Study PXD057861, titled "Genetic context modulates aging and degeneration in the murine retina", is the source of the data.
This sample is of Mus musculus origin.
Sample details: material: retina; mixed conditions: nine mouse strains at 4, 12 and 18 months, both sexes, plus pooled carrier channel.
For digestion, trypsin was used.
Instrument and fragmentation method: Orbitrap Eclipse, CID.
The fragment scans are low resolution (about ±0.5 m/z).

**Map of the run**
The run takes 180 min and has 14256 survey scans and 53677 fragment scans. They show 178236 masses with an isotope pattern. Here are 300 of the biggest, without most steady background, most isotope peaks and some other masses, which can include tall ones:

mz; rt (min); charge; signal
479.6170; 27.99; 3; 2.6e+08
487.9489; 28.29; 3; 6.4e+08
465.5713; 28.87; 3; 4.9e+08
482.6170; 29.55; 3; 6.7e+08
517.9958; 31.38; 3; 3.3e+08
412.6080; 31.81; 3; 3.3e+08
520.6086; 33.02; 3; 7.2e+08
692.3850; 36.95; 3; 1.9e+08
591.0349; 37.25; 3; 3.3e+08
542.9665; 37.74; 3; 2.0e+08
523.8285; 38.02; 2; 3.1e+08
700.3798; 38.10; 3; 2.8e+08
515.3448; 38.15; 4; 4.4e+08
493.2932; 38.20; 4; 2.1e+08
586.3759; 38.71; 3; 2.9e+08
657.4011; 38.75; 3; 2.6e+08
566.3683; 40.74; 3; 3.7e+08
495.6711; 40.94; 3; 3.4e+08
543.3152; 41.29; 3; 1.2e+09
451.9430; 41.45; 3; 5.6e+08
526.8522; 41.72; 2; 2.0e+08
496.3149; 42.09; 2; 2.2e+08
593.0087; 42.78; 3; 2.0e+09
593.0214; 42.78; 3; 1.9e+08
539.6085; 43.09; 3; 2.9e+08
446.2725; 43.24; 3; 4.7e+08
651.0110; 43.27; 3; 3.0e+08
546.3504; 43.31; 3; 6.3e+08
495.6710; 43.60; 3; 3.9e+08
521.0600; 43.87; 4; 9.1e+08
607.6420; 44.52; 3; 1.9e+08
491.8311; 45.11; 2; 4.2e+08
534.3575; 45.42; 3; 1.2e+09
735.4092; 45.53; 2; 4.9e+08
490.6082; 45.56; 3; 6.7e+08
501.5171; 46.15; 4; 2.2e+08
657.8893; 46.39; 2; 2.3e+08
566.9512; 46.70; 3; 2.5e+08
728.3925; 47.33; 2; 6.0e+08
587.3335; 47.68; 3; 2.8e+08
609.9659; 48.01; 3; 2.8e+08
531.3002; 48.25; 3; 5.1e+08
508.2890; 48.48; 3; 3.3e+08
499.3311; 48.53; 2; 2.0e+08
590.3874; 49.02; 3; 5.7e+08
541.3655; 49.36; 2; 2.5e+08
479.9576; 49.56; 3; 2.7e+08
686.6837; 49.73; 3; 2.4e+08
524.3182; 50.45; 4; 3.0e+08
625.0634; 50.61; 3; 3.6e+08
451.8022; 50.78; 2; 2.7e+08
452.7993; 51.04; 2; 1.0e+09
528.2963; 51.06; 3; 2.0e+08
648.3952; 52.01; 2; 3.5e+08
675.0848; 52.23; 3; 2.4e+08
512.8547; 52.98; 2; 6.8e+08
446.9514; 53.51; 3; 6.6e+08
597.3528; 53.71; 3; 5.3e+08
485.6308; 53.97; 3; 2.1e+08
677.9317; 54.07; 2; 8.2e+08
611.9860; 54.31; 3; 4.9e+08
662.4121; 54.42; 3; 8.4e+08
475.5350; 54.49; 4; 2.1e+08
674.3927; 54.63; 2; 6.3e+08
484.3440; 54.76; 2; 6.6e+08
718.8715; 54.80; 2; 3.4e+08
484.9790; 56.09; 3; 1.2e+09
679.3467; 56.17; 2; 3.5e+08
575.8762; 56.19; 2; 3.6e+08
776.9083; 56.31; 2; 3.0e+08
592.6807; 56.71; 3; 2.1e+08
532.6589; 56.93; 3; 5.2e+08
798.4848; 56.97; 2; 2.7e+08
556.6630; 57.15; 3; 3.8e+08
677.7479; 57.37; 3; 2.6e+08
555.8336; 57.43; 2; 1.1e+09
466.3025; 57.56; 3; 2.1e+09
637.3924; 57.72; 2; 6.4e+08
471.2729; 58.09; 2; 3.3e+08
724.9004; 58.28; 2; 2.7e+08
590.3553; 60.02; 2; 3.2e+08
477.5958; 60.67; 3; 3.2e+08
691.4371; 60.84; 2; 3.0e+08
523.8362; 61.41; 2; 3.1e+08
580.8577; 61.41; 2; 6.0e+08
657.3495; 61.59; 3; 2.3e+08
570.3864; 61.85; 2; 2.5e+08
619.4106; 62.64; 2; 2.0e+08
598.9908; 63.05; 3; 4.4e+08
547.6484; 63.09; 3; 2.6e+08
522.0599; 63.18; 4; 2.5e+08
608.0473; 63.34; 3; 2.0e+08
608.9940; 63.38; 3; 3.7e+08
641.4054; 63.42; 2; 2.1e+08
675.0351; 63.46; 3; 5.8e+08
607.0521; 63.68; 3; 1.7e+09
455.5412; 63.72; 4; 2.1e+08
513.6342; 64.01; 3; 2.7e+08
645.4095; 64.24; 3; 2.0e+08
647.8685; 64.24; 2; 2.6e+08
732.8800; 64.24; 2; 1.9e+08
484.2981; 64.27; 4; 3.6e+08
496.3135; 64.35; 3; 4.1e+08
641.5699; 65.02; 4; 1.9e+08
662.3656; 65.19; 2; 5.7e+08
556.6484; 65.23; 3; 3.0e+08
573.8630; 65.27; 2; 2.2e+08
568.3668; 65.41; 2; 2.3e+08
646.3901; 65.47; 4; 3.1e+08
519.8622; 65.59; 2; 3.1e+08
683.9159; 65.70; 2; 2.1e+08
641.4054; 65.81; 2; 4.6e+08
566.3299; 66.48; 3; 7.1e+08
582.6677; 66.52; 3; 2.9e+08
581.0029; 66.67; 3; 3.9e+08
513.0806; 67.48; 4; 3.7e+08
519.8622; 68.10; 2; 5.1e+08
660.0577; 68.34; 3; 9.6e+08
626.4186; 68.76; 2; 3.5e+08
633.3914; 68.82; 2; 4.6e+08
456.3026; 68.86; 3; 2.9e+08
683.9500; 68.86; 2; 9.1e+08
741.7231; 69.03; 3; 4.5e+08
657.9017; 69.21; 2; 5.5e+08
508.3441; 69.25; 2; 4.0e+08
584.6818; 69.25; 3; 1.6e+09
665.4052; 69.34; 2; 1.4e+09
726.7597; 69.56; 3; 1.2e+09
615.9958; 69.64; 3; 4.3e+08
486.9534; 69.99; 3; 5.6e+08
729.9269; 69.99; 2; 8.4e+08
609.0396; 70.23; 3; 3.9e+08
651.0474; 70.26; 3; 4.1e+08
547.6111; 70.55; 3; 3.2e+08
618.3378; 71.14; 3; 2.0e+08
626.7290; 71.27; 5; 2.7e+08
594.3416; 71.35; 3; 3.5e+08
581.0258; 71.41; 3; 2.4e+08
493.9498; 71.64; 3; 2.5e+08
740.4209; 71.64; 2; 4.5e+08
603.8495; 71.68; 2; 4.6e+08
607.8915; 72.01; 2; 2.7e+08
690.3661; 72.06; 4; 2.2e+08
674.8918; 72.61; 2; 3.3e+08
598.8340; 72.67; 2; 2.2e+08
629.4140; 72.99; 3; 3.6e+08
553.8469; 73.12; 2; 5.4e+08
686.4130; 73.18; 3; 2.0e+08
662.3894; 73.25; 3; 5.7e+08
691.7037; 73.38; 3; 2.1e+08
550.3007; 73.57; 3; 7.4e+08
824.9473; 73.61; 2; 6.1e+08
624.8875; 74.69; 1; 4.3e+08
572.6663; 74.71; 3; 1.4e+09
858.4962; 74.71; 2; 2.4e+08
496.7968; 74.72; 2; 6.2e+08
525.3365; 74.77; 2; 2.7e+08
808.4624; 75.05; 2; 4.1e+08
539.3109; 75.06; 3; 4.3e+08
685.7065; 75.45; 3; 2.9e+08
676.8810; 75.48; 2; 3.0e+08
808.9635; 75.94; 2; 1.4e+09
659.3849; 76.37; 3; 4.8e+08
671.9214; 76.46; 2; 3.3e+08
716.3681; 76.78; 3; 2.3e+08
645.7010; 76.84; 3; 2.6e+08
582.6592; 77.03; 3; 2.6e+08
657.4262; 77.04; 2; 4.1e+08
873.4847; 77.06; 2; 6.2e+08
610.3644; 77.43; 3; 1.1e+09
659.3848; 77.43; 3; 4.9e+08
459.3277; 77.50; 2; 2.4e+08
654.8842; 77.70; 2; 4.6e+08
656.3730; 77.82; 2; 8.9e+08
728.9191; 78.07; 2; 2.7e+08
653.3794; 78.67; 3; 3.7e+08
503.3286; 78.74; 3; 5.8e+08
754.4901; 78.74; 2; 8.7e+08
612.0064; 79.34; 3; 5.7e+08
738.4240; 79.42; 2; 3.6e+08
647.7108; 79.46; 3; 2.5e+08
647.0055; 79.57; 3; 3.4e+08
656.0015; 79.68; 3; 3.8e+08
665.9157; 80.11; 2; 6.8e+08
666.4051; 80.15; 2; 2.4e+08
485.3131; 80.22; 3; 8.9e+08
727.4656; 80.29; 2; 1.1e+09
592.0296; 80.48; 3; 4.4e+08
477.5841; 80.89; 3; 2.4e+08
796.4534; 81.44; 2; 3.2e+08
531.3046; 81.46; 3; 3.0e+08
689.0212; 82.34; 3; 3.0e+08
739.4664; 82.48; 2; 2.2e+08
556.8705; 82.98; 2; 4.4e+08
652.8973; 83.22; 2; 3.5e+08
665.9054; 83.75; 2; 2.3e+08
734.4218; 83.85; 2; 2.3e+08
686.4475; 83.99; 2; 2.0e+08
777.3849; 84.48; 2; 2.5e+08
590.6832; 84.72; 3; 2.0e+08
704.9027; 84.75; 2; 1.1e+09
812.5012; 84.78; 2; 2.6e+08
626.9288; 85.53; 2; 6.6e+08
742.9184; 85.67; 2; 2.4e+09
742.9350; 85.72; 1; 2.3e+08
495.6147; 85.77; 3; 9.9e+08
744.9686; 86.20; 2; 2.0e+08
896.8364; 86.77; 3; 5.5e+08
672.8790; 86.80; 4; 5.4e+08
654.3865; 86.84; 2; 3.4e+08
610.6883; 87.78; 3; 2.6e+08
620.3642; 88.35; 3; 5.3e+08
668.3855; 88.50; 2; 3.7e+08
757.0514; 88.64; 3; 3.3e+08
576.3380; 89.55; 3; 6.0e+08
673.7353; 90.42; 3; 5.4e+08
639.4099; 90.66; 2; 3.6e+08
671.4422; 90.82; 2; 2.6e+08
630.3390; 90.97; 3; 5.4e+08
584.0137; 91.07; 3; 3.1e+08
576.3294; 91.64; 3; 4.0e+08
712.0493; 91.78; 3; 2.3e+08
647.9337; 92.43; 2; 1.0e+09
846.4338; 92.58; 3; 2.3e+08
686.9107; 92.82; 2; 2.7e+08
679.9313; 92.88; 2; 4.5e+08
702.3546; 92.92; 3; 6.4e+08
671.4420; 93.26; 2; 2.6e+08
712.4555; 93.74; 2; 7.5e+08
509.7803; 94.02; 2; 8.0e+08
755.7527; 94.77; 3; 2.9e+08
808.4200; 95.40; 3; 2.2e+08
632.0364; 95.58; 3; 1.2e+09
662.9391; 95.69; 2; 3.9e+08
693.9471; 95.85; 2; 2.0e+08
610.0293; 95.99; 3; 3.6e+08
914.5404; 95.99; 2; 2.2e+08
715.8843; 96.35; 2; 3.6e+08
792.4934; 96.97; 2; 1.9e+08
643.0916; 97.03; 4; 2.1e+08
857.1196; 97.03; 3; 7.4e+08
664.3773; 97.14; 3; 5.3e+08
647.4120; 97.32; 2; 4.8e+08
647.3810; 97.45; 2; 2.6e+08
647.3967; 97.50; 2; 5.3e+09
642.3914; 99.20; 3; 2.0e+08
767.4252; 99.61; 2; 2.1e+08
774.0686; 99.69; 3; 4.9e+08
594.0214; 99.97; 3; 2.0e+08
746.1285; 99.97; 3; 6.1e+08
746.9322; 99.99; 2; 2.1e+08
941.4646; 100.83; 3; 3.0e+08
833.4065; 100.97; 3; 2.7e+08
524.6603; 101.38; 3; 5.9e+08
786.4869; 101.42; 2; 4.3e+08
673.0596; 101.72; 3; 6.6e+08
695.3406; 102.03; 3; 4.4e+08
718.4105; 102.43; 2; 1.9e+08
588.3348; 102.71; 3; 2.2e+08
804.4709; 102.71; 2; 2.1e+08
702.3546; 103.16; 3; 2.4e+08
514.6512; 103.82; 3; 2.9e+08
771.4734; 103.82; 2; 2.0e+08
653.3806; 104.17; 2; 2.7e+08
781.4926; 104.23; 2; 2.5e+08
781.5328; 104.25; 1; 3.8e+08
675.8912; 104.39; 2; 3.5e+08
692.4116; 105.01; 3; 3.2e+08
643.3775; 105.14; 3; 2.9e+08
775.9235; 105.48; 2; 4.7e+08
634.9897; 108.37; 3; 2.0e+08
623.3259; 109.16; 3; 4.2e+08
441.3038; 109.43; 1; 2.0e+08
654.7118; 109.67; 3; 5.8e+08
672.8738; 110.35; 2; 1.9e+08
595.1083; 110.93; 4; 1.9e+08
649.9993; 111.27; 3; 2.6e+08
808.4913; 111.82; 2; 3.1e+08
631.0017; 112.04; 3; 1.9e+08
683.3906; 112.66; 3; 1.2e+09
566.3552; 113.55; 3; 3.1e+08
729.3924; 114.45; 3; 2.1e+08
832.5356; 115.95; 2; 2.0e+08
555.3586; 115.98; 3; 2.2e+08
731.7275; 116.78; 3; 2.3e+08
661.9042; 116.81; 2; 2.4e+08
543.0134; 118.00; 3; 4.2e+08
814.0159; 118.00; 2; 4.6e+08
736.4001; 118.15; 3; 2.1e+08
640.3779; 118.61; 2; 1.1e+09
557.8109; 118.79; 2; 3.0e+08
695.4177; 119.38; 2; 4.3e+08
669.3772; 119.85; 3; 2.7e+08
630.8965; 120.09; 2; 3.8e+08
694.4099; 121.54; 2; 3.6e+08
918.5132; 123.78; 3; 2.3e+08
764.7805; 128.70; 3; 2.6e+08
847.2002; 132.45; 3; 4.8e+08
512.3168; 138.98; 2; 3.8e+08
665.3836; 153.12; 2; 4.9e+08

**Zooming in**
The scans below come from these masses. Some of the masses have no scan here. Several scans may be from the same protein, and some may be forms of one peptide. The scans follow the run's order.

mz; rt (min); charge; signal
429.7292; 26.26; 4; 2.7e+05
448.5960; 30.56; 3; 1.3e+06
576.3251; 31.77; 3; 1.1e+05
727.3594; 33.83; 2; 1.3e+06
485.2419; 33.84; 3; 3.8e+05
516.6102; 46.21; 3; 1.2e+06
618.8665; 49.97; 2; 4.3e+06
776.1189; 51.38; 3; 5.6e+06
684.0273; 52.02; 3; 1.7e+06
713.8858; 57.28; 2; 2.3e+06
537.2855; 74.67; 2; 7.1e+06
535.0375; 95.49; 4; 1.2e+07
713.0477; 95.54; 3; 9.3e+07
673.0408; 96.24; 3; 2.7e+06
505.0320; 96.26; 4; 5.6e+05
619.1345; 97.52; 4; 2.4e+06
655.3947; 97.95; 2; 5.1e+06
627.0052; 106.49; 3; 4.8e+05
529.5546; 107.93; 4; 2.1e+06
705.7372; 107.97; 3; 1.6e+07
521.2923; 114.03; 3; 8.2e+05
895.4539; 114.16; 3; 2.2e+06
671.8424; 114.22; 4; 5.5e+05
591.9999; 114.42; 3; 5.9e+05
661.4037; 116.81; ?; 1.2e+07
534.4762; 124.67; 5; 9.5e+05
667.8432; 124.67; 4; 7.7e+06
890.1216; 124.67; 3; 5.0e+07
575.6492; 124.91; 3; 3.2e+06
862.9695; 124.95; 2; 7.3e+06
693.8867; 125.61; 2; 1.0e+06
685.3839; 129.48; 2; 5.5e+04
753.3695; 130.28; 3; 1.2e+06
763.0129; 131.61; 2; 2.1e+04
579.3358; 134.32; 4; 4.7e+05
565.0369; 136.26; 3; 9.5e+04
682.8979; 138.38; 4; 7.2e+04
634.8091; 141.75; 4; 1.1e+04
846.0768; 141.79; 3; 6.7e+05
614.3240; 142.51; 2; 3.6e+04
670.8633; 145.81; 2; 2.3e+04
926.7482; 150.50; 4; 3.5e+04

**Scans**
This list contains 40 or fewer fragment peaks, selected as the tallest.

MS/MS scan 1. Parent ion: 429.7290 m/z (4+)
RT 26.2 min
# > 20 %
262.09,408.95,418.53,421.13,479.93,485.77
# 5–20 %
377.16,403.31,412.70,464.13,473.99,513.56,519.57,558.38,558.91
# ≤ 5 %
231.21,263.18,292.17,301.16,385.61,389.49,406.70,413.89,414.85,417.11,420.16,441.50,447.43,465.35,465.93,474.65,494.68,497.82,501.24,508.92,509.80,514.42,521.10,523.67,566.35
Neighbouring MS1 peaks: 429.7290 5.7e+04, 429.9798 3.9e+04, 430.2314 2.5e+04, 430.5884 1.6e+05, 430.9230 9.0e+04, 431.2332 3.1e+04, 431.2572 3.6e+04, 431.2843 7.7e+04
Top candidate: (tmtpro)-RPVLC(cam)ANHSDSR
Est. probability: 99%
Assignments:
485.77 b10+++
262.09 y2+
418.53 b8+++
558.38 b2+ or b7++
464.13 y4+
377.16 y3+

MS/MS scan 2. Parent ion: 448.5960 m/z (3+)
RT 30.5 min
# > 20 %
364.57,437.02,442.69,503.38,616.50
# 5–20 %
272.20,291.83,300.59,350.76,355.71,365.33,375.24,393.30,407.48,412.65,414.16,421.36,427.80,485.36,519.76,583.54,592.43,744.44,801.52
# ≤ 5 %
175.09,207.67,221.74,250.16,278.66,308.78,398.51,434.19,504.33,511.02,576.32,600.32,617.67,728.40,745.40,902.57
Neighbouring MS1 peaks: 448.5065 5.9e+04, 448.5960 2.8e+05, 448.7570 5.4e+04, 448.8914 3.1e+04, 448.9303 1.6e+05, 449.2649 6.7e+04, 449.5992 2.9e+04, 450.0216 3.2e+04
Top candidate: (tmtpro)-HTGQLQSIR
Est. probability: 99%
Assignments:
442.69 precursor-H2O+++
364.57 b4++
503.38 y4+
616.50 y5+
421.36 b5++
375.24 y3+
355.71 b4-H2O++
414.16 a1+
485.36 b6++
744.44 y6+
300.59 b3++ or y5-NH3++
272.20 b2++
801.52 y7+
600.32 b3+
221.74 b1++
617.67 y5+ isotope
175.09 y1+
308.78 y5++
504.33 y4+ isotope
728.40 b4+
745.40 y6+ isotope
902.57 y8+

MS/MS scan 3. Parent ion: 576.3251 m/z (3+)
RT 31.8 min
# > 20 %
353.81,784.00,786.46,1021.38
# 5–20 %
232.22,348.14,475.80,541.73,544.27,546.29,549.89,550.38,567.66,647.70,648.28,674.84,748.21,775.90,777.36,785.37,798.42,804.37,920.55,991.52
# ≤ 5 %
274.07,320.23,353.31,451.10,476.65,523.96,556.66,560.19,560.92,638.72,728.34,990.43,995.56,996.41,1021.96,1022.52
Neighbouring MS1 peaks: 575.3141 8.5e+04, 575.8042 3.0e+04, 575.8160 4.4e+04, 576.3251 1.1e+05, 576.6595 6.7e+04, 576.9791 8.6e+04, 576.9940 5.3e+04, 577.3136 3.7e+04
Top candidate: (tmtpro)-QQTDEDVRK(tmtpro)
Est. probability: 95%
Assignments:
353.81 y3++
1021.38 b6+
804.37 y4-NH3+
475.80 y5++
777.36 b4+
544.27 b2-NH3+
647.70 y8++
560.92 b7++
451.10 y1+

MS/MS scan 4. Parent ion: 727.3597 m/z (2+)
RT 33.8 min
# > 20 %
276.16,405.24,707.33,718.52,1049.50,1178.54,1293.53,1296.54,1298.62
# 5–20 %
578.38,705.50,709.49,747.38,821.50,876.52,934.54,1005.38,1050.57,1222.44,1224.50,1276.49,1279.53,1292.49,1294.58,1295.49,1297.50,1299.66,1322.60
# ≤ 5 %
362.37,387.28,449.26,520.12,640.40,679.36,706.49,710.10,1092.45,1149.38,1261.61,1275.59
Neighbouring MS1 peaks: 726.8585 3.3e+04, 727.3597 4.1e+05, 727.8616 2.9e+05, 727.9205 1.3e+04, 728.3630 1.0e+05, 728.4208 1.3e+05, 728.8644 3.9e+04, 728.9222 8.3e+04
Top candidate: (tmtpro)-GSEENLDETR
Est. probability: 99%
Assignments:
1049.50 b7+
1178.54 b8+
405.24 y3+
718.52 precursor-H2O++
276.16 y2+
707.33 b4+
747.38 y6+
876.52 y7+
934.54 b6+
821.50 b5+
578.38 b3+
1279.53 b9+
1050.57 b7+ isotope
1005.38 y8+
1092.45 y9+
1261.61 b9-H2O+
679.36 a4+
520.12 y4+
387.28 y3-H2O+
362.37 b1+
449.26 b2+

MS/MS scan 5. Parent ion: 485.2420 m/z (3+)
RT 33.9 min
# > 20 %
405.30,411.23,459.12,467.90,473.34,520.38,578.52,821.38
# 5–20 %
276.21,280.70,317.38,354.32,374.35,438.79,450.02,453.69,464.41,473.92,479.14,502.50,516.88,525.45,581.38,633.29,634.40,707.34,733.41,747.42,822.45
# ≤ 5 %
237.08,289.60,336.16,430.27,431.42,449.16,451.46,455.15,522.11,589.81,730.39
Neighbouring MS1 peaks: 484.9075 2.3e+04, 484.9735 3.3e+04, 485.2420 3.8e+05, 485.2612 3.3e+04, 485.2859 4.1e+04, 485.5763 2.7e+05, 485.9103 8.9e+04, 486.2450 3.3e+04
Same neutral mass as scan 4, at another charge and at about the same time. Recurring here: that scan's b2+, b3+, b4+, b5+, y2+, y3+, y4+ and y6+.
Top candidate: (tmtpro)-GSEENLDETR
Est. probability: 99%
Assignments:
467.90 b6++
520.38 y4+
821.38 b5+
411.23 b5++
578.52 b3+
405.30 y3+
374.35 y6++
633.29 y5+
354.32 b4++
707.34 b4+
747.42 y6+
317.38 y5++
438.79 y7++
276.21 y2+
822.45 b5+ isotope
525.45 b7++
730.39 y6-NH3+
449.16 b2+
589.81 b8++

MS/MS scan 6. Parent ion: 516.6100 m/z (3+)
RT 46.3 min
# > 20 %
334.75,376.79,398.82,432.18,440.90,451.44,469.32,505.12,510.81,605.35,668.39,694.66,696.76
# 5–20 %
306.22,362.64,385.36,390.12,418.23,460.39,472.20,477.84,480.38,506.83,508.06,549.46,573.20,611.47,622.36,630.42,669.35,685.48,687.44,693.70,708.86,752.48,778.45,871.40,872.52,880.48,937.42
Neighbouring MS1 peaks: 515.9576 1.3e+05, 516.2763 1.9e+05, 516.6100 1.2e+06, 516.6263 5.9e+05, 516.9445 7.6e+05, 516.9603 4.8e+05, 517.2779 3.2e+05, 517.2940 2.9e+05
Top candidate: (tmtpro)-GENFQGC(cam)K(tmtpro)
Est. probability: 99%
Assignments:
668.39 y3+
451.44 y1+
376.79 b4++
469.32 b6++
440.90 b5++
605.35 b3+
510.81 precursor-H2O+++
398.82 y4++
334.75 y3++
611.47 y2+
752.48 b4+
306.22 y2++
880.48 b5+
549.46 b7++
460.39 b6-H2O++
669.35 y3+ isotope
472.20 y5++
937.42 b6+

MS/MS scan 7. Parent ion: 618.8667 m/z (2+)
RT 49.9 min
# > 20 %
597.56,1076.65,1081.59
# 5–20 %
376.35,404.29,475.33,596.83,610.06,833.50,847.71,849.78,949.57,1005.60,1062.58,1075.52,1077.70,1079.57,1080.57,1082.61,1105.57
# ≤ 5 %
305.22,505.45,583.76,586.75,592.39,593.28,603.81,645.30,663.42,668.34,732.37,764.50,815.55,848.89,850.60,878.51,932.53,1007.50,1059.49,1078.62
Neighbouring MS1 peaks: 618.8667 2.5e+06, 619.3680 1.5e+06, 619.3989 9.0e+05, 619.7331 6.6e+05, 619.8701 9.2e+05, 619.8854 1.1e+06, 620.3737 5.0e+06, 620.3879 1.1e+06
Top candidate: (tmtpro)-VTSATNALR
Est. probability: 99%
Assignments:
833.50 y8+
610.06 precursor-H2O++
404.29 b1+
1062.58 b8+
949.57 b7+
376.35 a1+
592.39 b3+
932.53 b7-NH3+
878.51 b6+
505.45 b2+
663.42 b4+
732.37 y7+
815.55 y8-H2O+
764.50 b5+

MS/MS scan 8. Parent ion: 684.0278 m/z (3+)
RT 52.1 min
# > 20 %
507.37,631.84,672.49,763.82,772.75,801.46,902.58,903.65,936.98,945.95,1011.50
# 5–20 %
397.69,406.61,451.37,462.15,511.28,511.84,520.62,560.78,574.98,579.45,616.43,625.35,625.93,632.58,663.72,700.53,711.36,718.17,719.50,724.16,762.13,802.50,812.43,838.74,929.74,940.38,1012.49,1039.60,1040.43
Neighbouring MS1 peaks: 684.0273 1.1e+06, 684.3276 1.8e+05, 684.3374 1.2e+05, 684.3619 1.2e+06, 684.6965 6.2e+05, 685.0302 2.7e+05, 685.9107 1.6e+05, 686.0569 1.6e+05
Compared with scan 2, this peptide measures about 706.30 Da heavier. The peaks in common include that scan's y5+, y7+ and y8+. Moved by the same mass, divided by the ion's charge: that scan's b1++ to 574.98 (b8++ here), b2++ to 625.35 (b9++ here), b4++ to 718.17 (b11++ here), b6++ to 838.74 (b13++ here).
Top candidate: (tmtpro)-SDFGTQAHTGQLQSIR
Est. probability: 99%
Assignments:
902.58 y8+
801.46 y7+
772.75 y14++
1011.50 b7+
903.65 y8+ isotope
507.37 b2+
574.98 b8++
802.50 y7+ isotope
520.62 y9++
625.35 b9++
929.74 b15-H2O++
1012.49 b7+ isotope
1039.60 y9+
838.74 b13++
711.36 b4+
616.43 y5+
940.38 b6+
812.43 b5+
718.17 b11++

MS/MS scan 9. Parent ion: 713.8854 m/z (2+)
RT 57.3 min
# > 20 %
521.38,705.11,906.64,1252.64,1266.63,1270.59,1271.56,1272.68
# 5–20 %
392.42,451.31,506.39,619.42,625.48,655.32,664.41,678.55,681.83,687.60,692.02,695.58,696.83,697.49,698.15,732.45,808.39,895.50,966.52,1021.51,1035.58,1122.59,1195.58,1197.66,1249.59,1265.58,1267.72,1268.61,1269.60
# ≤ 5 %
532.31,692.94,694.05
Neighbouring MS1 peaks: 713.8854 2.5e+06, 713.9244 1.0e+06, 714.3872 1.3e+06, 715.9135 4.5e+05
Top candidate: (tmtpro)-SNILYAGNDR
Est. probability: 99%
Assignments:
705.11 precursor-H2O++
1252.64 b9+
966.52 b6+
619.42 b3+
895.50 b5+
732.45 b4+
808.39 y7+
1035.58 y9+
392.42 b1+
506.39 b2+
532.31 y5+

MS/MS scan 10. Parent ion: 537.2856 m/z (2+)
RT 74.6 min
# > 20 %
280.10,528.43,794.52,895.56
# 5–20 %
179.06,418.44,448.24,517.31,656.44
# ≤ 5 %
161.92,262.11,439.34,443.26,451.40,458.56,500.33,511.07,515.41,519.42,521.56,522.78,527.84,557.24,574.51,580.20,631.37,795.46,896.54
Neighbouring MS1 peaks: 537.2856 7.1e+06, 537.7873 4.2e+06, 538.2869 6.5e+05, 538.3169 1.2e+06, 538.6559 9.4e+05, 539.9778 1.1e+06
Top candidate: (tmtpro)-IVGGYTC(cam)
Est. probability: 99%
Assignments:
528.43 precursor-H2O++
794.52 b5+
895.56 b6+
280.10 y2+
179.06 y1+
656.44 y6+
418.44 b1+
517.31 b2+
795.46 b5+ isotope
896.54 b6+ isotope
557.24 y5+
631.37 b4+
443.26 y3+

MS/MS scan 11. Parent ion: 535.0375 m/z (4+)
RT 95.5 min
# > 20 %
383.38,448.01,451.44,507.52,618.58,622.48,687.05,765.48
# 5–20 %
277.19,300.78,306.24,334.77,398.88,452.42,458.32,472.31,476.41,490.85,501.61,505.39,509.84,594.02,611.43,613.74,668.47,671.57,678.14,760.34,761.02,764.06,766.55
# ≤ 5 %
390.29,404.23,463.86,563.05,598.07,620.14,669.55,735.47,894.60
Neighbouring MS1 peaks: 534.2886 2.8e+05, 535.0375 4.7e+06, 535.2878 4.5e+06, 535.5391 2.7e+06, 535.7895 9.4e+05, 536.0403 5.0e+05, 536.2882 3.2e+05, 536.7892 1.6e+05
Relative to scan 6, the neutral mass is about 589.31 Da heavier. Recurring here: scan 6's y1+, y2+, y2++, y3+, y3++, y4++ and y5++. Moved by the same mass, divided by the ion's charge: that scan's b4++ to 671.57 (b9++ here), b5++ to 735.47 (b10++ here), b6++ to 764.06 (b11++ here).
Top candidate: (tmtpro)-VTLFEGENFQGC(cam)K(tmtpro)
Est. probability: 99%
Assignments:
622.48 y8++
618.58 b3+
687.05 y9++
448.01 b5++
383.38 b4++
451.44 y1+
765.48 b4+
334.77 y3++
668.47 y3+
671.57 b9++
476.41 b6++
306.24 y2++
594.02 y7++
760.34 y10++
764.06 b11++
398.88 y4++
678.14 y9-H2O++
472.31 y5++
452.42 y1+ isotope
766.55 b4+ isotope
611.43 y2+
505.39 b2+
598.07 b8++
894.60 b5+
669.55 y3+ isotope
735.47 b10++
404.23 b1+

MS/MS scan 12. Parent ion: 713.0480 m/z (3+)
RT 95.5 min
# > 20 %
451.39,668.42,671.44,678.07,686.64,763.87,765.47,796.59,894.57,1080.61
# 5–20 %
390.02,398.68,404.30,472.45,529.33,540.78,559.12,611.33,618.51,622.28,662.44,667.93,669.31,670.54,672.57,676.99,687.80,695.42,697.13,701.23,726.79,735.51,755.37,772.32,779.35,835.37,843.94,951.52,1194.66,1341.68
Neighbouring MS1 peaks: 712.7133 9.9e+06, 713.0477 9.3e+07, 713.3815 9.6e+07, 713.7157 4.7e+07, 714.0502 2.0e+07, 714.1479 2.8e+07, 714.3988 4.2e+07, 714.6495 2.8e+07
The same neutral mass as scan 11, in a different charge state and at about the same time. The peaks in common include scan 11's b10++, b11++, y1+, y2+, y3+, y4++, y5++ and y8++.
Top candidate: (tmtpro)-VTLFEGENFQGC(cam)K(tmtpro)
Est. probability: 99%
Assignments:
671.44 b9++
668.42 y3+
763.87 b11++
796.59 y4+
451.39 y1+
678.07 y9-H2O++
894.57 b5+
765.47 b4+
1080.61 b7+
611.33 y2+
618.51 b3+
1194.66 b8+
472.45 y5++
843.94 b12++
1341.68 b9+
529.33 y6++
662.44 b9-H2O++
669.31 y3+ isotope
735.51 b10++
951.52 b6+
398.68 y4++
779.35 y4-NH3+
404.30 b1+
622.28 y8++
540.78 b7++

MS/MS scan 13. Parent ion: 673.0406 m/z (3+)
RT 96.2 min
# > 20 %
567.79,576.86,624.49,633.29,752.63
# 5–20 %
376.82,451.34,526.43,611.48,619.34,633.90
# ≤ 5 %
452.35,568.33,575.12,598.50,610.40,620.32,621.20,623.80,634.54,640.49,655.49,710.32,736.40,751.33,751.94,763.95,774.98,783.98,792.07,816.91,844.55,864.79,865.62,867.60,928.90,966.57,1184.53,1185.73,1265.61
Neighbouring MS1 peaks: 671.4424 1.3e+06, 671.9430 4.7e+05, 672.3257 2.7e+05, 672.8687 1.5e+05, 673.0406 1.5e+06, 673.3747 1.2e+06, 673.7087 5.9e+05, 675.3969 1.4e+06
Top candidate: (tmtpro)-GFHFEETLPGFK(tmtpro)
Est. probability: 99%
Assignments:
752.63 y4+
624.49 b8-H2O++
633.29 b8++
567.79 b7-H2O++
576.86 b7++
376.82 y4++
526.43 b6++
451.34 y1+
1265.61 b8+
783.98 b11++
655.49 y3+
598.50 y2+
774.98 b11-H2O++
865.62 y5+
452.35 y1+ isotope

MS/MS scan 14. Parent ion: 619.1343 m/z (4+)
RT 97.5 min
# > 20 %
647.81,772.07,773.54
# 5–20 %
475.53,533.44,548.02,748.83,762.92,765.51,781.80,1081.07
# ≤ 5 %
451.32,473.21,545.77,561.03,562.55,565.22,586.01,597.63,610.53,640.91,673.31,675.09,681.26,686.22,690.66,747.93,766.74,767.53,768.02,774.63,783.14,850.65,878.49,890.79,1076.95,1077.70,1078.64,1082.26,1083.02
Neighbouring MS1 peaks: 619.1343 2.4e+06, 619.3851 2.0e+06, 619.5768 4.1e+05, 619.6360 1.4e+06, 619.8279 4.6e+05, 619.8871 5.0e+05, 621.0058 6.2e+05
Top candidate: (tmtpro)-LDFLRPFSVPNK(tmtpro)K(tmtpro)
Est. probability: 99%
Assignments:
647.81 y11+++
533.44 b2+
762.92 y8++
548.02 y4++
765.51 a4+
475.53 b5++
451.32 y1+

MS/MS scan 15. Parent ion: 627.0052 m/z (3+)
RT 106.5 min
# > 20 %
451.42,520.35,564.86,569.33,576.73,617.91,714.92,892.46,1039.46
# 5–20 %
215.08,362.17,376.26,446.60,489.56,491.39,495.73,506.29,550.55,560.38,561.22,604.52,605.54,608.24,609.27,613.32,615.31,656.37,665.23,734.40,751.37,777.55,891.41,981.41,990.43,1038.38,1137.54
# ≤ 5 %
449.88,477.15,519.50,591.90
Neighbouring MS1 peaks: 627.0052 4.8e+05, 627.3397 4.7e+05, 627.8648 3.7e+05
Top candidate: (tmtpro)-NFNDWFSNVK(tmtpro)
Est. probability: 90%
Assignments:
714.92 b9++
451.42 y1+
564.86 b6++
491.39 b5++
981.41 b5+
656.37 b8-H2O++
550.55 y2+
734.40 y4-NH3+
608.24 b7++
751.37 y4+
777.55 b4-H2O+
376.26 y4++
449.88 y5++

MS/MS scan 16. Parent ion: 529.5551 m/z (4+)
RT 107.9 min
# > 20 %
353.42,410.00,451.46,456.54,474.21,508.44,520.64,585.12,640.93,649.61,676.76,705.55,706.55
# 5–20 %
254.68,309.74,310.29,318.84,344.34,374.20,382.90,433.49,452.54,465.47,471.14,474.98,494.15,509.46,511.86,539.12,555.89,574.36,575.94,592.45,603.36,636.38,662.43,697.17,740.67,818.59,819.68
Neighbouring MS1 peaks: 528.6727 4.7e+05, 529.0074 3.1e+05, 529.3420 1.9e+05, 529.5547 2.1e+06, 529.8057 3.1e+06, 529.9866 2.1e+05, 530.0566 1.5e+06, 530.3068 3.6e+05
Top candidate: (tmtpro)-ISSLLEEQFQQGK(tmtpro)
Est. probability: 99%
Assignments:
649.61 y8++
705.55 b4+
410.00 b5++
508.44 y2+
585.12 y7++
456.54 y5++
676.76 b9++
520.64 y6++
451.46 y1+
539.12 b7++
318.84 y3++
818.59 b5+
592.45 b3+
636.38 y3+
465.47 b6-H2O++
575.94 y7-H2O++
509.46 y2+ isotope
740.67 b10++
382.90 y4++
574.36 b3-H2O+
819.68 b5+ isotope
254.68 y2++
452.54 y1+ isotope

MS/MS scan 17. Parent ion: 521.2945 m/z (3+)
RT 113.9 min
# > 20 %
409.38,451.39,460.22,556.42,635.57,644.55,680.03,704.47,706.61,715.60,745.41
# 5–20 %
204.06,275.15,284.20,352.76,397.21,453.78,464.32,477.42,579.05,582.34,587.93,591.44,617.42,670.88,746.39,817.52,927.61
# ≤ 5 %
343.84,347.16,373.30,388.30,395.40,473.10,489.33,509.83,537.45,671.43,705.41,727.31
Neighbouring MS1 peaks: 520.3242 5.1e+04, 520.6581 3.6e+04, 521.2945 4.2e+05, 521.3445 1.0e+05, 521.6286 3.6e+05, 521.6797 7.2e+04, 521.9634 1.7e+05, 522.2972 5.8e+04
Top candidate: (tmtpro)-VNWIQQTIAAN
Est. probability: 90%
Assignments:
680.03 b9++
715.60 b10++
409.38 b4++
635.57 b8-H2O++
644.55 b8++
745.41 y7+
704.47 b3+
706.61 b10-H2O++
464.32 b5-H2O++
587.93 b7++
617.42 y6+
817.52 b4+
746.39 y7+ isotope
927.61 b5-H2O+
579.05 b7-H2O++
204.06 y2+
275.15 y3+
670.88 b9-H2O++
388.30 y4+
489.33 y5+
705.41 b3+ isotope
537.45 b6++

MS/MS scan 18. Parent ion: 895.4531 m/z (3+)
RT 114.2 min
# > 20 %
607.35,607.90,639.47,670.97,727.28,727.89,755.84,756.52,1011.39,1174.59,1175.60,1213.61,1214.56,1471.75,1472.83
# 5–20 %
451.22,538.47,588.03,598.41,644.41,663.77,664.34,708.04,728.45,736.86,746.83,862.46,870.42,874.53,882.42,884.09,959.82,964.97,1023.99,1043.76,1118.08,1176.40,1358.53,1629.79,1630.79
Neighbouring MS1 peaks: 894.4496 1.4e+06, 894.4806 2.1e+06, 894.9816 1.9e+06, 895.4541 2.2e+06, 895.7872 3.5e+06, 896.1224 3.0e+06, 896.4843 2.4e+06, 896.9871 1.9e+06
Top candidate: (tmtpro)-FELSDDYPSLPSM(ox)GWTSK(tmtpro)
Est. probability: 90%
Assignments:
1213.61 y8+
1174.59 b7+
1214.56 y8+ isotope
607.35 y8++
1175.60 b7+ isotope
1471.75 b10+
755.84 y11++
727.28 b10-H2O++
1472.83 b10+ isotope
639.47 y3+
670.97 b9-H2O++
1011.39 b6+
882.42 y5+
538.47 y2+
1358.53 b9+
588.03 b7++
664.34 y9++
451.22 y1+
1043.76 y16-H2O++
736.86 b10++
746.83 y11-H2O++

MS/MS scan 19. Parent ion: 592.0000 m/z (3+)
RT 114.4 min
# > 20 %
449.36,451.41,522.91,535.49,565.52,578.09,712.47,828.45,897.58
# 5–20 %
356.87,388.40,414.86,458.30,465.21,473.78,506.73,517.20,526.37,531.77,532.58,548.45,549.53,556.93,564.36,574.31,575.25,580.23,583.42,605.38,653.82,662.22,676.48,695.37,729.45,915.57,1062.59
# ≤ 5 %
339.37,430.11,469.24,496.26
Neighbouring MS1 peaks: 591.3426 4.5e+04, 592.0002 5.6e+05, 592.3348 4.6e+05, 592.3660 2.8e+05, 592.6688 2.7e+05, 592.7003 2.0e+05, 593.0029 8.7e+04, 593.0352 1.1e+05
Top candidate: (tmtpro)-GYGFVSFFNK(tmtpro)
Est. probability: 99%
Assignments:
522.91 b7-H2O++ or y6++
565.52 y2+
451.41 y1+
712.47 y3+
449.36 b6-H2O++
897.58 b6-H2O+
828.45 b5+
414.86 b5++
915.57 b6+
1062.59 b7+
473.78 y5++
662.22 b9++
548.45 y2-NH3+
605.38 b8++
695.37 y3-NH3+
356.87 y3++
729.45 b4+
531.77 b7++
458.30 b6++
564.36 b3-H2O+

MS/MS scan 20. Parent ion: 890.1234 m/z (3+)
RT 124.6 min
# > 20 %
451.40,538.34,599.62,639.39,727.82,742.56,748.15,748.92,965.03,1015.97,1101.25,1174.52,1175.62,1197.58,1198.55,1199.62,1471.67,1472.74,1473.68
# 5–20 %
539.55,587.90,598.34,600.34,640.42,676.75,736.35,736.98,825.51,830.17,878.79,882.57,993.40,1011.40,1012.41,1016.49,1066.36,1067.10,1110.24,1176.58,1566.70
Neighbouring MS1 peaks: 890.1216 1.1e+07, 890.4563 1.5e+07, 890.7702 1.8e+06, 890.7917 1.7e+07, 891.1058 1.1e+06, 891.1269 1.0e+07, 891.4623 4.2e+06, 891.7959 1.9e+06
Relative to scan 18, the neutral mass is about 15.99 Da lighter. Shared peaks include that scan's b6+, b7+, b7++, b10+, y1+, y2+, y3+ and y5+. Shifted by that mass, divided by the ion's charge: that scan's y8+ to 1197.58, y8++ to 599.62, y11++ to 748.15.
Top candidate: (tmtpro)-FELSDDYPSLPSMGWTSK(tmtpro)
Est. probability: 90%
Assignments:
599.62 y8++
1174.52 b7+
1197.58 y8+
748.15 y11++
451.40 y1+
639.39 y3+
1471.67 b10+
1015.97 b15++
538.34 y2+
882.57 y5+
587.90 b7++
1011.40 b6+
825.51 y4+
1066.36 b16++
640.42 y3+ isotope
736.35 b10++
993.40 b6-H2O+

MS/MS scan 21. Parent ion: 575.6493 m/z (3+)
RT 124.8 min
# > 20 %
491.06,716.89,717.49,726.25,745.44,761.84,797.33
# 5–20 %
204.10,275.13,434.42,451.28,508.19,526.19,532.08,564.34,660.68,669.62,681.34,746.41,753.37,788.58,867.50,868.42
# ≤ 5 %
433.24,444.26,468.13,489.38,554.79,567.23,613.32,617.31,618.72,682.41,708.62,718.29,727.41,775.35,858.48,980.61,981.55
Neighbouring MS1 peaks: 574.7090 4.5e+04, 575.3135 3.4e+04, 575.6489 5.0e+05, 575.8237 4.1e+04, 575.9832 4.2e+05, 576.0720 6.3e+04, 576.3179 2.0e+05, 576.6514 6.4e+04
Against scan 17, the neutral mass is about 163.06 Da heavier. The peaks in common include that scan's y2+, y3+, y5+, y6+ and y7+. Moved by the same mass, divided by the ion's charge: scan 17's b3+ to 867.50 (b4+ here), b4+ to 980.61 (b5+ here), b4++ to 491.06 (b5++ here), b7++ to 669.62 (b8++ here), b8++ to 726.25 (b9++ here).
Top candidate: (tmtpro)-YVNWIQQTIAAN
Est. probability: 90%
Assignments:
761.84 b10++
797.33 b11++
491.06 b5++
726.25 b9++
716.89 b9-H2O++
745.44 y7+
434.42 b4++
669.62 b8++
746.41 y7+ isotope
867.50 b4+
275.13 y3+
868.42 b4+ isotope
681.34 b3+
204.10 y2+
980.61 b5+
617.31 y6+
489.38 y5+
858.48 y8+
554.79 b6++
567.23 b2+
468.13 b1+

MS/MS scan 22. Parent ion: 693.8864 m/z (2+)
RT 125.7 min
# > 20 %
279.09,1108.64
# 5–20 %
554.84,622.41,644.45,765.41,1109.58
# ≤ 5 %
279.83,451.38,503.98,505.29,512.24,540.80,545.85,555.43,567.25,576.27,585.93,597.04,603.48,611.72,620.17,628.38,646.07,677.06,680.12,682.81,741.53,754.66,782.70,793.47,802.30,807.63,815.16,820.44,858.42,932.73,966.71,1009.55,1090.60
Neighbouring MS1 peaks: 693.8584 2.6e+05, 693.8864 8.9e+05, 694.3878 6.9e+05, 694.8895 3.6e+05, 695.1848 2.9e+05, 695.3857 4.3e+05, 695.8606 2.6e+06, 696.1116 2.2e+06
Top candidate: (tmtpro)-YVPTPFVPY
Est. probability: 98%
Assignments:
1108.64 b7+
279.09 y2+
765.41 b4+
1109.58 b7+ isotope
622.41 y5+
567.25 b2+
1009.55 b6+
1090.60 b7-H2O+
820.44 y7+

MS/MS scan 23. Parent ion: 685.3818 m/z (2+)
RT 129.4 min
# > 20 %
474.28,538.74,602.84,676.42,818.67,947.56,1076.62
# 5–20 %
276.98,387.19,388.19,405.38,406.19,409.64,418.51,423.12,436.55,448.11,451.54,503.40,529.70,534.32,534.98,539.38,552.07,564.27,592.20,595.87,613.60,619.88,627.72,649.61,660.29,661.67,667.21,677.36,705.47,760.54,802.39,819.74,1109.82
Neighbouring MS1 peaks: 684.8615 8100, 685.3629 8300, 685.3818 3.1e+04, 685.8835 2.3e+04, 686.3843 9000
Compared with scan 16, this peptide measures about 745.44 Da lighter. Recurring here: scan 16's b3+, b4+ and b5+.
Top candidate: (tmtpro)-ISSLLEEQF
Est. probability: 99%
Assignments:
947.56 b6+
818.67 b5+
1076.62 b7+
676.42 precursor-H2O++
406.19 y3-NH3+
552.07 y4+
705.47 b4+
418.51 b1+
276.98 y2-NH3+
592.20 b3+
819.74 b5+ isotope
534.32 y4-H2O+
564.27 a3+
760.54 y6-H2O+
423.12 y3+

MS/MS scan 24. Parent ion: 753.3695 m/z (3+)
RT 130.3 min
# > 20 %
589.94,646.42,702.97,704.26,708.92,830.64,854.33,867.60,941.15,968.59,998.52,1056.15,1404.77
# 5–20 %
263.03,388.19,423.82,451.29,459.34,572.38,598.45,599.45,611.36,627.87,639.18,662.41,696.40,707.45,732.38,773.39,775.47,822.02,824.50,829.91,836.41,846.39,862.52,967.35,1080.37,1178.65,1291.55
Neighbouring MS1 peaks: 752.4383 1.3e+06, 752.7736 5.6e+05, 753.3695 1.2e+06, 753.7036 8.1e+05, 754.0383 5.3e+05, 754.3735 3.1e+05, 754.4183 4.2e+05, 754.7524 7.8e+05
Top candidate: (tmtpro)-NENLAANFLLSQNFDDE
Est. probability: 90%
Assignments:
589.94 b8++
941.15 b14++
646.42 b9++
702.97 b10++
1056.15 b16++
867.60 b13++
854.33 y7+
1404.77 b10+
998.52 b15++
846.39 b5+
639.18 y5+
423.82 b5++
662.41 b3+
1080.37 y9+
836.41 y7-H2O+
459.34 b6++
1178.65 b8+
775.47 b4+
967.35 y8+
263.03 y2+
1291.55 b9+

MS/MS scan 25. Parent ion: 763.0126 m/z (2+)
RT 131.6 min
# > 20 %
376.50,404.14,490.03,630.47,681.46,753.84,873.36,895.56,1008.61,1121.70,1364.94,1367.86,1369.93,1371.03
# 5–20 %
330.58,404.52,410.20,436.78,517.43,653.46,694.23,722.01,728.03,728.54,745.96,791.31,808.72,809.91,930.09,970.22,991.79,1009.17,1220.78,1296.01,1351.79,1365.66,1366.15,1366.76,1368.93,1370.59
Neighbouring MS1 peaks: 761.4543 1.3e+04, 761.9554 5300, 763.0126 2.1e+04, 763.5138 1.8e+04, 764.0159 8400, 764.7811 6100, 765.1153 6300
Top candidate: (tmtpro)-VILPQVLLGLR
Est. probability: 90%
Assignments:
1121.70 y10+
630.47 b3+
1008.61 y9+
404.14 b1+
895.56 y8+
753.84 precursor-H2O++
517.43 b2+
653.46 y6-NH3+
1220.78 b9-NH3+

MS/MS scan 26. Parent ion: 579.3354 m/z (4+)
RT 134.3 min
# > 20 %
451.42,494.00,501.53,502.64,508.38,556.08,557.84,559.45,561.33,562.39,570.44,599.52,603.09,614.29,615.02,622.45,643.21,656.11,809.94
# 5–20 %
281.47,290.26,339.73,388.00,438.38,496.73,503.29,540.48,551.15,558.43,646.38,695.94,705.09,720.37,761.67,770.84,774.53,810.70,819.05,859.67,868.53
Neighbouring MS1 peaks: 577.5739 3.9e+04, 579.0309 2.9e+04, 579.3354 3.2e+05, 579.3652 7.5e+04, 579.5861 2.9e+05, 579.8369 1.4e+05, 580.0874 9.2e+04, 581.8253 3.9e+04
Top candidate: (tmtpro)-DLLQTELSGFLDVQK(tmtpro)
Est. probability: 99%
Assignments:
451.42 y1+
556.08 y7++
809.94 b12-H2O++
656.11 y9++
561.33 y2-H2O+
559.45 b7++
603.09 b8++
622.45 b9-H2O++
599.52 y8++
770.84 y11++
705.09 b10++
695.94 b10-H2O++
290.26 y2++
819.05 b12++
859.67 b13-H2O++
720.37 y10++
646.38 b3+
761.67 b11++
868.53 b13++
774.53 b4+
339.73 y3++

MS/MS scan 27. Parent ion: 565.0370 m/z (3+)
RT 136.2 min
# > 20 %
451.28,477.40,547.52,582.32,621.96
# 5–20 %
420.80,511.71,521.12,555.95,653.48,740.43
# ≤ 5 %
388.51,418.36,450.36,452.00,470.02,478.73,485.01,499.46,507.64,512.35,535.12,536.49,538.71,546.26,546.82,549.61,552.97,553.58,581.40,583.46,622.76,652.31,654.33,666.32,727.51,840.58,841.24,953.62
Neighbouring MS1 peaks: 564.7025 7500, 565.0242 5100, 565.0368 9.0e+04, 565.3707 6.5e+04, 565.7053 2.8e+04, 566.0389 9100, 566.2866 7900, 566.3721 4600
Top candidate: (tmtpro)-LLPVLISAMK(tmtpro)
Est. probability: 99%
Assignments:
547.52 b8-H2O++
582.32 y2+
451.28 y1+
477.40 b6++
621.96 b9++
511.71 b7-H2O++
521.12 b7++
740.43 y4+
420.80 b5++
653.48 y3+
840.58 b5+
583.46 y2+ isotope
654.33 y3+ isotope

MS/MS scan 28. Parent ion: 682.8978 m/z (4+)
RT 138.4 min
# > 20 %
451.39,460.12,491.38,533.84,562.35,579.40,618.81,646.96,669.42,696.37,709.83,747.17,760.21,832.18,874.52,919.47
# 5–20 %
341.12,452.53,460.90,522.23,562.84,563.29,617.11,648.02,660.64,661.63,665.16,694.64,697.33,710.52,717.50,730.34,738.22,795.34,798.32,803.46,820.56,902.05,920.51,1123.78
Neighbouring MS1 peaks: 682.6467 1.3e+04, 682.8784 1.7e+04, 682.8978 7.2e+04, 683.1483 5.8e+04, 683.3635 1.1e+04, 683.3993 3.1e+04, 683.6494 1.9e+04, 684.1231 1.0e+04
Top candidate: (tmtpro)-LTGEDVFGITVPLITSTTGAK(tmtpro)
Est. probability: 98%
Assignments:
646.96 y10++
709.83 b11-H2O++
832.18 y14++
669.42 b10++
451.39 y1+
747.17 y12++
491.38 a2+
579.40 y3+
696.37 y11++
562.35 y3-NH3+ or b8++
919.47 b6+
1123.78 b8+
660.64 b10-H2O++
522.23 y2+
920.51 b6+ isotope
820.56 b5+
452.53 y1+ isotope
803.46 y13++

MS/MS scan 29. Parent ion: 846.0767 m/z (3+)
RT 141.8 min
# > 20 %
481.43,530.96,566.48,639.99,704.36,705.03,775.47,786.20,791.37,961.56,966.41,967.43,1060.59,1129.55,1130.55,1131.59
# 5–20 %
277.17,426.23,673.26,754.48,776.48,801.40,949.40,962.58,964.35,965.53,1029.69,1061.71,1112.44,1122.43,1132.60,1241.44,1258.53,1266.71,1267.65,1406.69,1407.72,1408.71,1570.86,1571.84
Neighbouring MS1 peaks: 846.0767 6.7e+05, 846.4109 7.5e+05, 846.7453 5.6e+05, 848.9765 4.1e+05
Top candidate: (tmtpro)-VENGAWVAFEYPDFQGQQF
Est. probability: 99%
Assignments:
966.41 y8+
566.48 b8++
786.20 b11++
704.36 b4+ or b10++
639.99 b9++
530.96 b7++
1129.55 y9+
967.43 y8+ isotope
1131.59 b8+
1060.59 b7+
775.47 b5+
481.43 b6++
1130.55 y9+ isotope
961.56 b6+
965.53 b14++
1061.71 b7+ isotope
1132.60 b8+ isotope
1570.86 b11+
1258.53 y10+
1407.72 b10+
962.58 b6+ isotope
1571.84 b11+ isotope
1408.71 b10+ isotope
1029.69 b15++
754.48 y6+
949.40 y8-NH3+
1122.43 b17++
277.17 y2-NH3+
776.48 b5+ isotope
1241.44 y10-NH3+
1112.44 y9-NH3+
426.23 y7-H2O++

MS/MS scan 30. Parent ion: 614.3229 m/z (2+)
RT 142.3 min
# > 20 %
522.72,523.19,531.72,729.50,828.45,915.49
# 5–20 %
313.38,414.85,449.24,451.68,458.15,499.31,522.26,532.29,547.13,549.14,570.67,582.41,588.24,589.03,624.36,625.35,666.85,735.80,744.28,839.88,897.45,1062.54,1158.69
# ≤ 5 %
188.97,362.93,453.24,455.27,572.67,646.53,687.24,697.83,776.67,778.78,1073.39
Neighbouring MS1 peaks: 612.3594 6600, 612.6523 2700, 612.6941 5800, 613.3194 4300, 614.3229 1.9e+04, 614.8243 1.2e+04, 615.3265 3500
Compared with scan 19, this peptide measures about 546.35 Da lighter. Recurring here: scan 19's b4+, b5+, b6+ and b7+.
Top candidate: (tmtpro)-GYGFVSFF
Est. probability: 99%
Assignments:
828.45 b5+
915.49 b6+
729.50 b4+
897.45 b6-H2O+
313.38 y2+
499.31 y4+
582.41 b3+
1062.54 b7+
646.53 y5+

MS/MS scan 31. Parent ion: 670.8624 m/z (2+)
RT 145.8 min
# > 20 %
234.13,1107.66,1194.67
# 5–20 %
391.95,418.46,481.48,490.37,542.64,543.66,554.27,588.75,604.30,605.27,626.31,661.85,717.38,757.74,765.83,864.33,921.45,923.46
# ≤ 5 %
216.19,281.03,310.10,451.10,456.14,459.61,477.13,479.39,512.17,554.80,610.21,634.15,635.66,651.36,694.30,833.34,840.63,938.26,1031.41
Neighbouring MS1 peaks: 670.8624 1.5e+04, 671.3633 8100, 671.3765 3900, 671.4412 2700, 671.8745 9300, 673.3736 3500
Top candidate: (tmtpro)-LADLFGWSQ
Est. probability: 99%
Assignments:
1107.66 b7+
1194.67 b8+
234.13 y2+
661.85 precursor-H2O++
921.45 b6+
864.33 b5+
418.46 b1+
923.46 y8+
717.38 b4+
604.30 b3+
216.19 y2-H2O+
477.13 y4+

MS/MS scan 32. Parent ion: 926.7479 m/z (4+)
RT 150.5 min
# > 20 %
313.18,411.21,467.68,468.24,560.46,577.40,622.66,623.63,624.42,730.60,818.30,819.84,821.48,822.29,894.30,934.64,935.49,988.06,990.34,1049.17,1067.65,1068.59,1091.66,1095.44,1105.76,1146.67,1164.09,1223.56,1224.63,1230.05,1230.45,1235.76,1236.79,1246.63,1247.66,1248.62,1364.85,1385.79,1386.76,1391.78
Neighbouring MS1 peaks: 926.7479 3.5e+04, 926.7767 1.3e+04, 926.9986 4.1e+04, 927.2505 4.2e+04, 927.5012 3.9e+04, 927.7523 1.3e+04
Top candidate: (tmtpro)-ASNPFLPSGAPPTGPSVTNPFQPAPPATLTLNQL
Est. probability: 60%
Assignments:
934.64 b6+
1235.76 y12+
1067.65 y10+
1236.79 y12+ isotope
1068.59 y10+ isotope
821.48 b5+
1246.63 b10+
1049.17 b19++
935.49 b6+ isotope
577.40 b3+

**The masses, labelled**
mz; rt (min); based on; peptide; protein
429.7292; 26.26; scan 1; (tmtpro)-RPVLC(cam)ANHSDSR; Cryba2
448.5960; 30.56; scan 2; (tmtpro)-HTGQLQSIR; Cryba2
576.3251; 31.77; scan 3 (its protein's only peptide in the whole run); (tmtpro)-QQTDEDVRK(tmtpro); Celf3 (rests on one peptide)
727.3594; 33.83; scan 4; (tmtpro)-GSEENLDETR; Add1
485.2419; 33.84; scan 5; (tmtpro)-GSEENLDETR; Add1
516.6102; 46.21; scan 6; (tmtpro)-GENFQGC(cam)K(tmtpro); Cryba2
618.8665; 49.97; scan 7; (tmtpro)-VTSATNALR; Snrpa
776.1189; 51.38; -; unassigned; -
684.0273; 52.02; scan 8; (tmtpro)-SDFGTQAHTGQLQSIR; Cryba2
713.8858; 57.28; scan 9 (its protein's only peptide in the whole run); (tmtpro)-SNILYAGNDR; Iglon5 (rests on one peptide)
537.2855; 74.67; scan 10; (tmtpro)-IVGGYTC(cam); Trypsin (P00761) of Sus scrofa (or a close relative), a contaminant
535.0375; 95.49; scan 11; (tmtpro)-VTLFEGENFQGC(cam)K(tmtpro); Cryba2
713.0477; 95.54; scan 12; (tmtpro)-VTLFEGENFQGC(cam)K(tmtpro); Cryba2
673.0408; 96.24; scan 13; (tmtpro)-GFHFEETLPGFK(tmtpro); Pgm2l1
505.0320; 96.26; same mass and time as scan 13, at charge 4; (tmtpro)-GFHFEETLPGFK(tmtpro); Pgm2l1
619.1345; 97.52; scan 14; (tmtpro)-LDFLRPFSVPNK(tmtpro)K(tmtpro); Psmb7
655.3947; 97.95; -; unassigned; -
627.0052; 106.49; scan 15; (tmtpro)-NFNDWFSNVK(tmtpro); Syne2
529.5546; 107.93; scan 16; (tmtpro)-ISSLLEEQFQQGK(tmtpro); Rps8
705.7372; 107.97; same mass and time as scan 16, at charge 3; (tmtpro)-ISSLLEEQFQQGK(tmtpro); Rps8
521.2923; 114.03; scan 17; (tmtpro)-VNWIQQTIAAN; Trypsin (P00761) of Sus scrofa, a contaminant
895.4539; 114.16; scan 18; (tmtpro)-FELSDDYPSLPSM(ox)GWTSK(tmtpro); Cryba2
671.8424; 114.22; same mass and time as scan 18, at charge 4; (tmtpro)-FELSDDYPSLPSM(ox)GWTSK(tmtpro); Cryba2
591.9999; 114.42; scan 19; (tmtpro)-GYGFVSFFNK(tmtpro); Tia1
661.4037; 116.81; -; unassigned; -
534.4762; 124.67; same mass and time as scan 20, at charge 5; (tmtpro)-FELSDDYPSLPSMGWTSK(tmtpro); Cryba2
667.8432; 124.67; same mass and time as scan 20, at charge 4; (tmtpro)-FELSDDYPSLPSMGWTSK(tmtpro); Cryba2
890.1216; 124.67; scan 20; (tmtpro)-FELSDDYPSLPSMGWTSK(tmtpro); Cryba2
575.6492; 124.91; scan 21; (tmtpro)-YVNWIQQTIAAN; Trypsin (P00761) of Sus scrofa, a contaminant
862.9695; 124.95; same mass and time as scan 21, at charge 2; (tmtpro)-YVNWIQQTIAAN; Trypsin (P00761) of Sus scrofa, a contaminant
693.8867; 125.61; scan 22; (tmtpro)-YVPTPFVPY; Pgm2l1
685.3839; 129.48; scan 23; (tmtpro)-ISSLLEEQF; Rps8
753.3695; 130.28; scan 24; (tmtpro)-NENLAANFLLSQNFDDE; Rad23a
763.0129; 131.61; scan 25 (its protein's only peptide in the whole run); (tmtpro)-VILPQVLLGLR; Scyl3 (rests on one peptide)
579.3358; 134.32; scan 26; (tmtpro)-DLLQTELSGFLDVQK(tmtpro); S100a1
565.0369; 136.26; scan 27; (tmtpro)-LLPVLISAMK(tmtpro); Vcl
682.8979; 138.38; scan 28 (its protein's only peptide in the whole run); (tmtpro)-LTGEDVFGITVPLITSTTGAK(tmtpro); Yars2 (rests on one peptide)
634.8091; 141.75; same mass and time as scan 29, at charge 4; (tmtpro)-VENGAWVAFEYPDFQGQQF; Cryba2
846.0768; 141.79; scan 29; (tmtpro)-VENGAWVAFEYPDFQGQQF; Cryba2
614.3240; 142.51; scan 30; (tmtpro)-GYGFVSFF; Tia1
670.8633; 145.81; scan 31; (tmtpro)-LADLFGWSQ; Add1
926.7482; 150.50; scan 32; (tmtpro)-ASNPFLPSGAPPTGPSVTNPFQPAPPATLTLNQL (uncertain); Epn1, if the peptide is right

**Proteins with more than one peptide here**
- Scans 1, 2, 6, 8, 11, 12, 18, 20 and 29: 7 peptides of Beta-crystallin A2 (Cryba2, Q9JJV1). These scans cover residues 50-68, 96-138 and 178-193 of its 197 residues.
- Scans 4, 5 and 31: 2 peptides of Alpha-adducin (Add1, Q9QYC0). These scans cover residues 155-163 and 585-594 of its 735 residues.
- Scans 10, 17 and 21: 3 peptides of Trypsin (P00761, Sus scrofa), a common contaminant. These scans cover residues 9-15 and 220-231 of its 231 residues. 1 of the peptides could also come from a close relative.
- Scans 13 and 22: 2 peptides of Glucose 1,6-bisphosphate synthase (Pgm2l1, Q8CAA7). These scans cover residues 151-159 and 401-412 of its 621 residues.
- Scans 16 and 23: 2 peptides of Small ribosomal subunit protein eS8 (Rps8, P62242). These scans cover residues 158-170 of its 208 residues.
- Scans 19 and 30: 2 peptides of Cytotoxic granule associated RNA binding protein TIA1 (Tia1, P52912). These scans cover residues 148-157 of its 386 residues.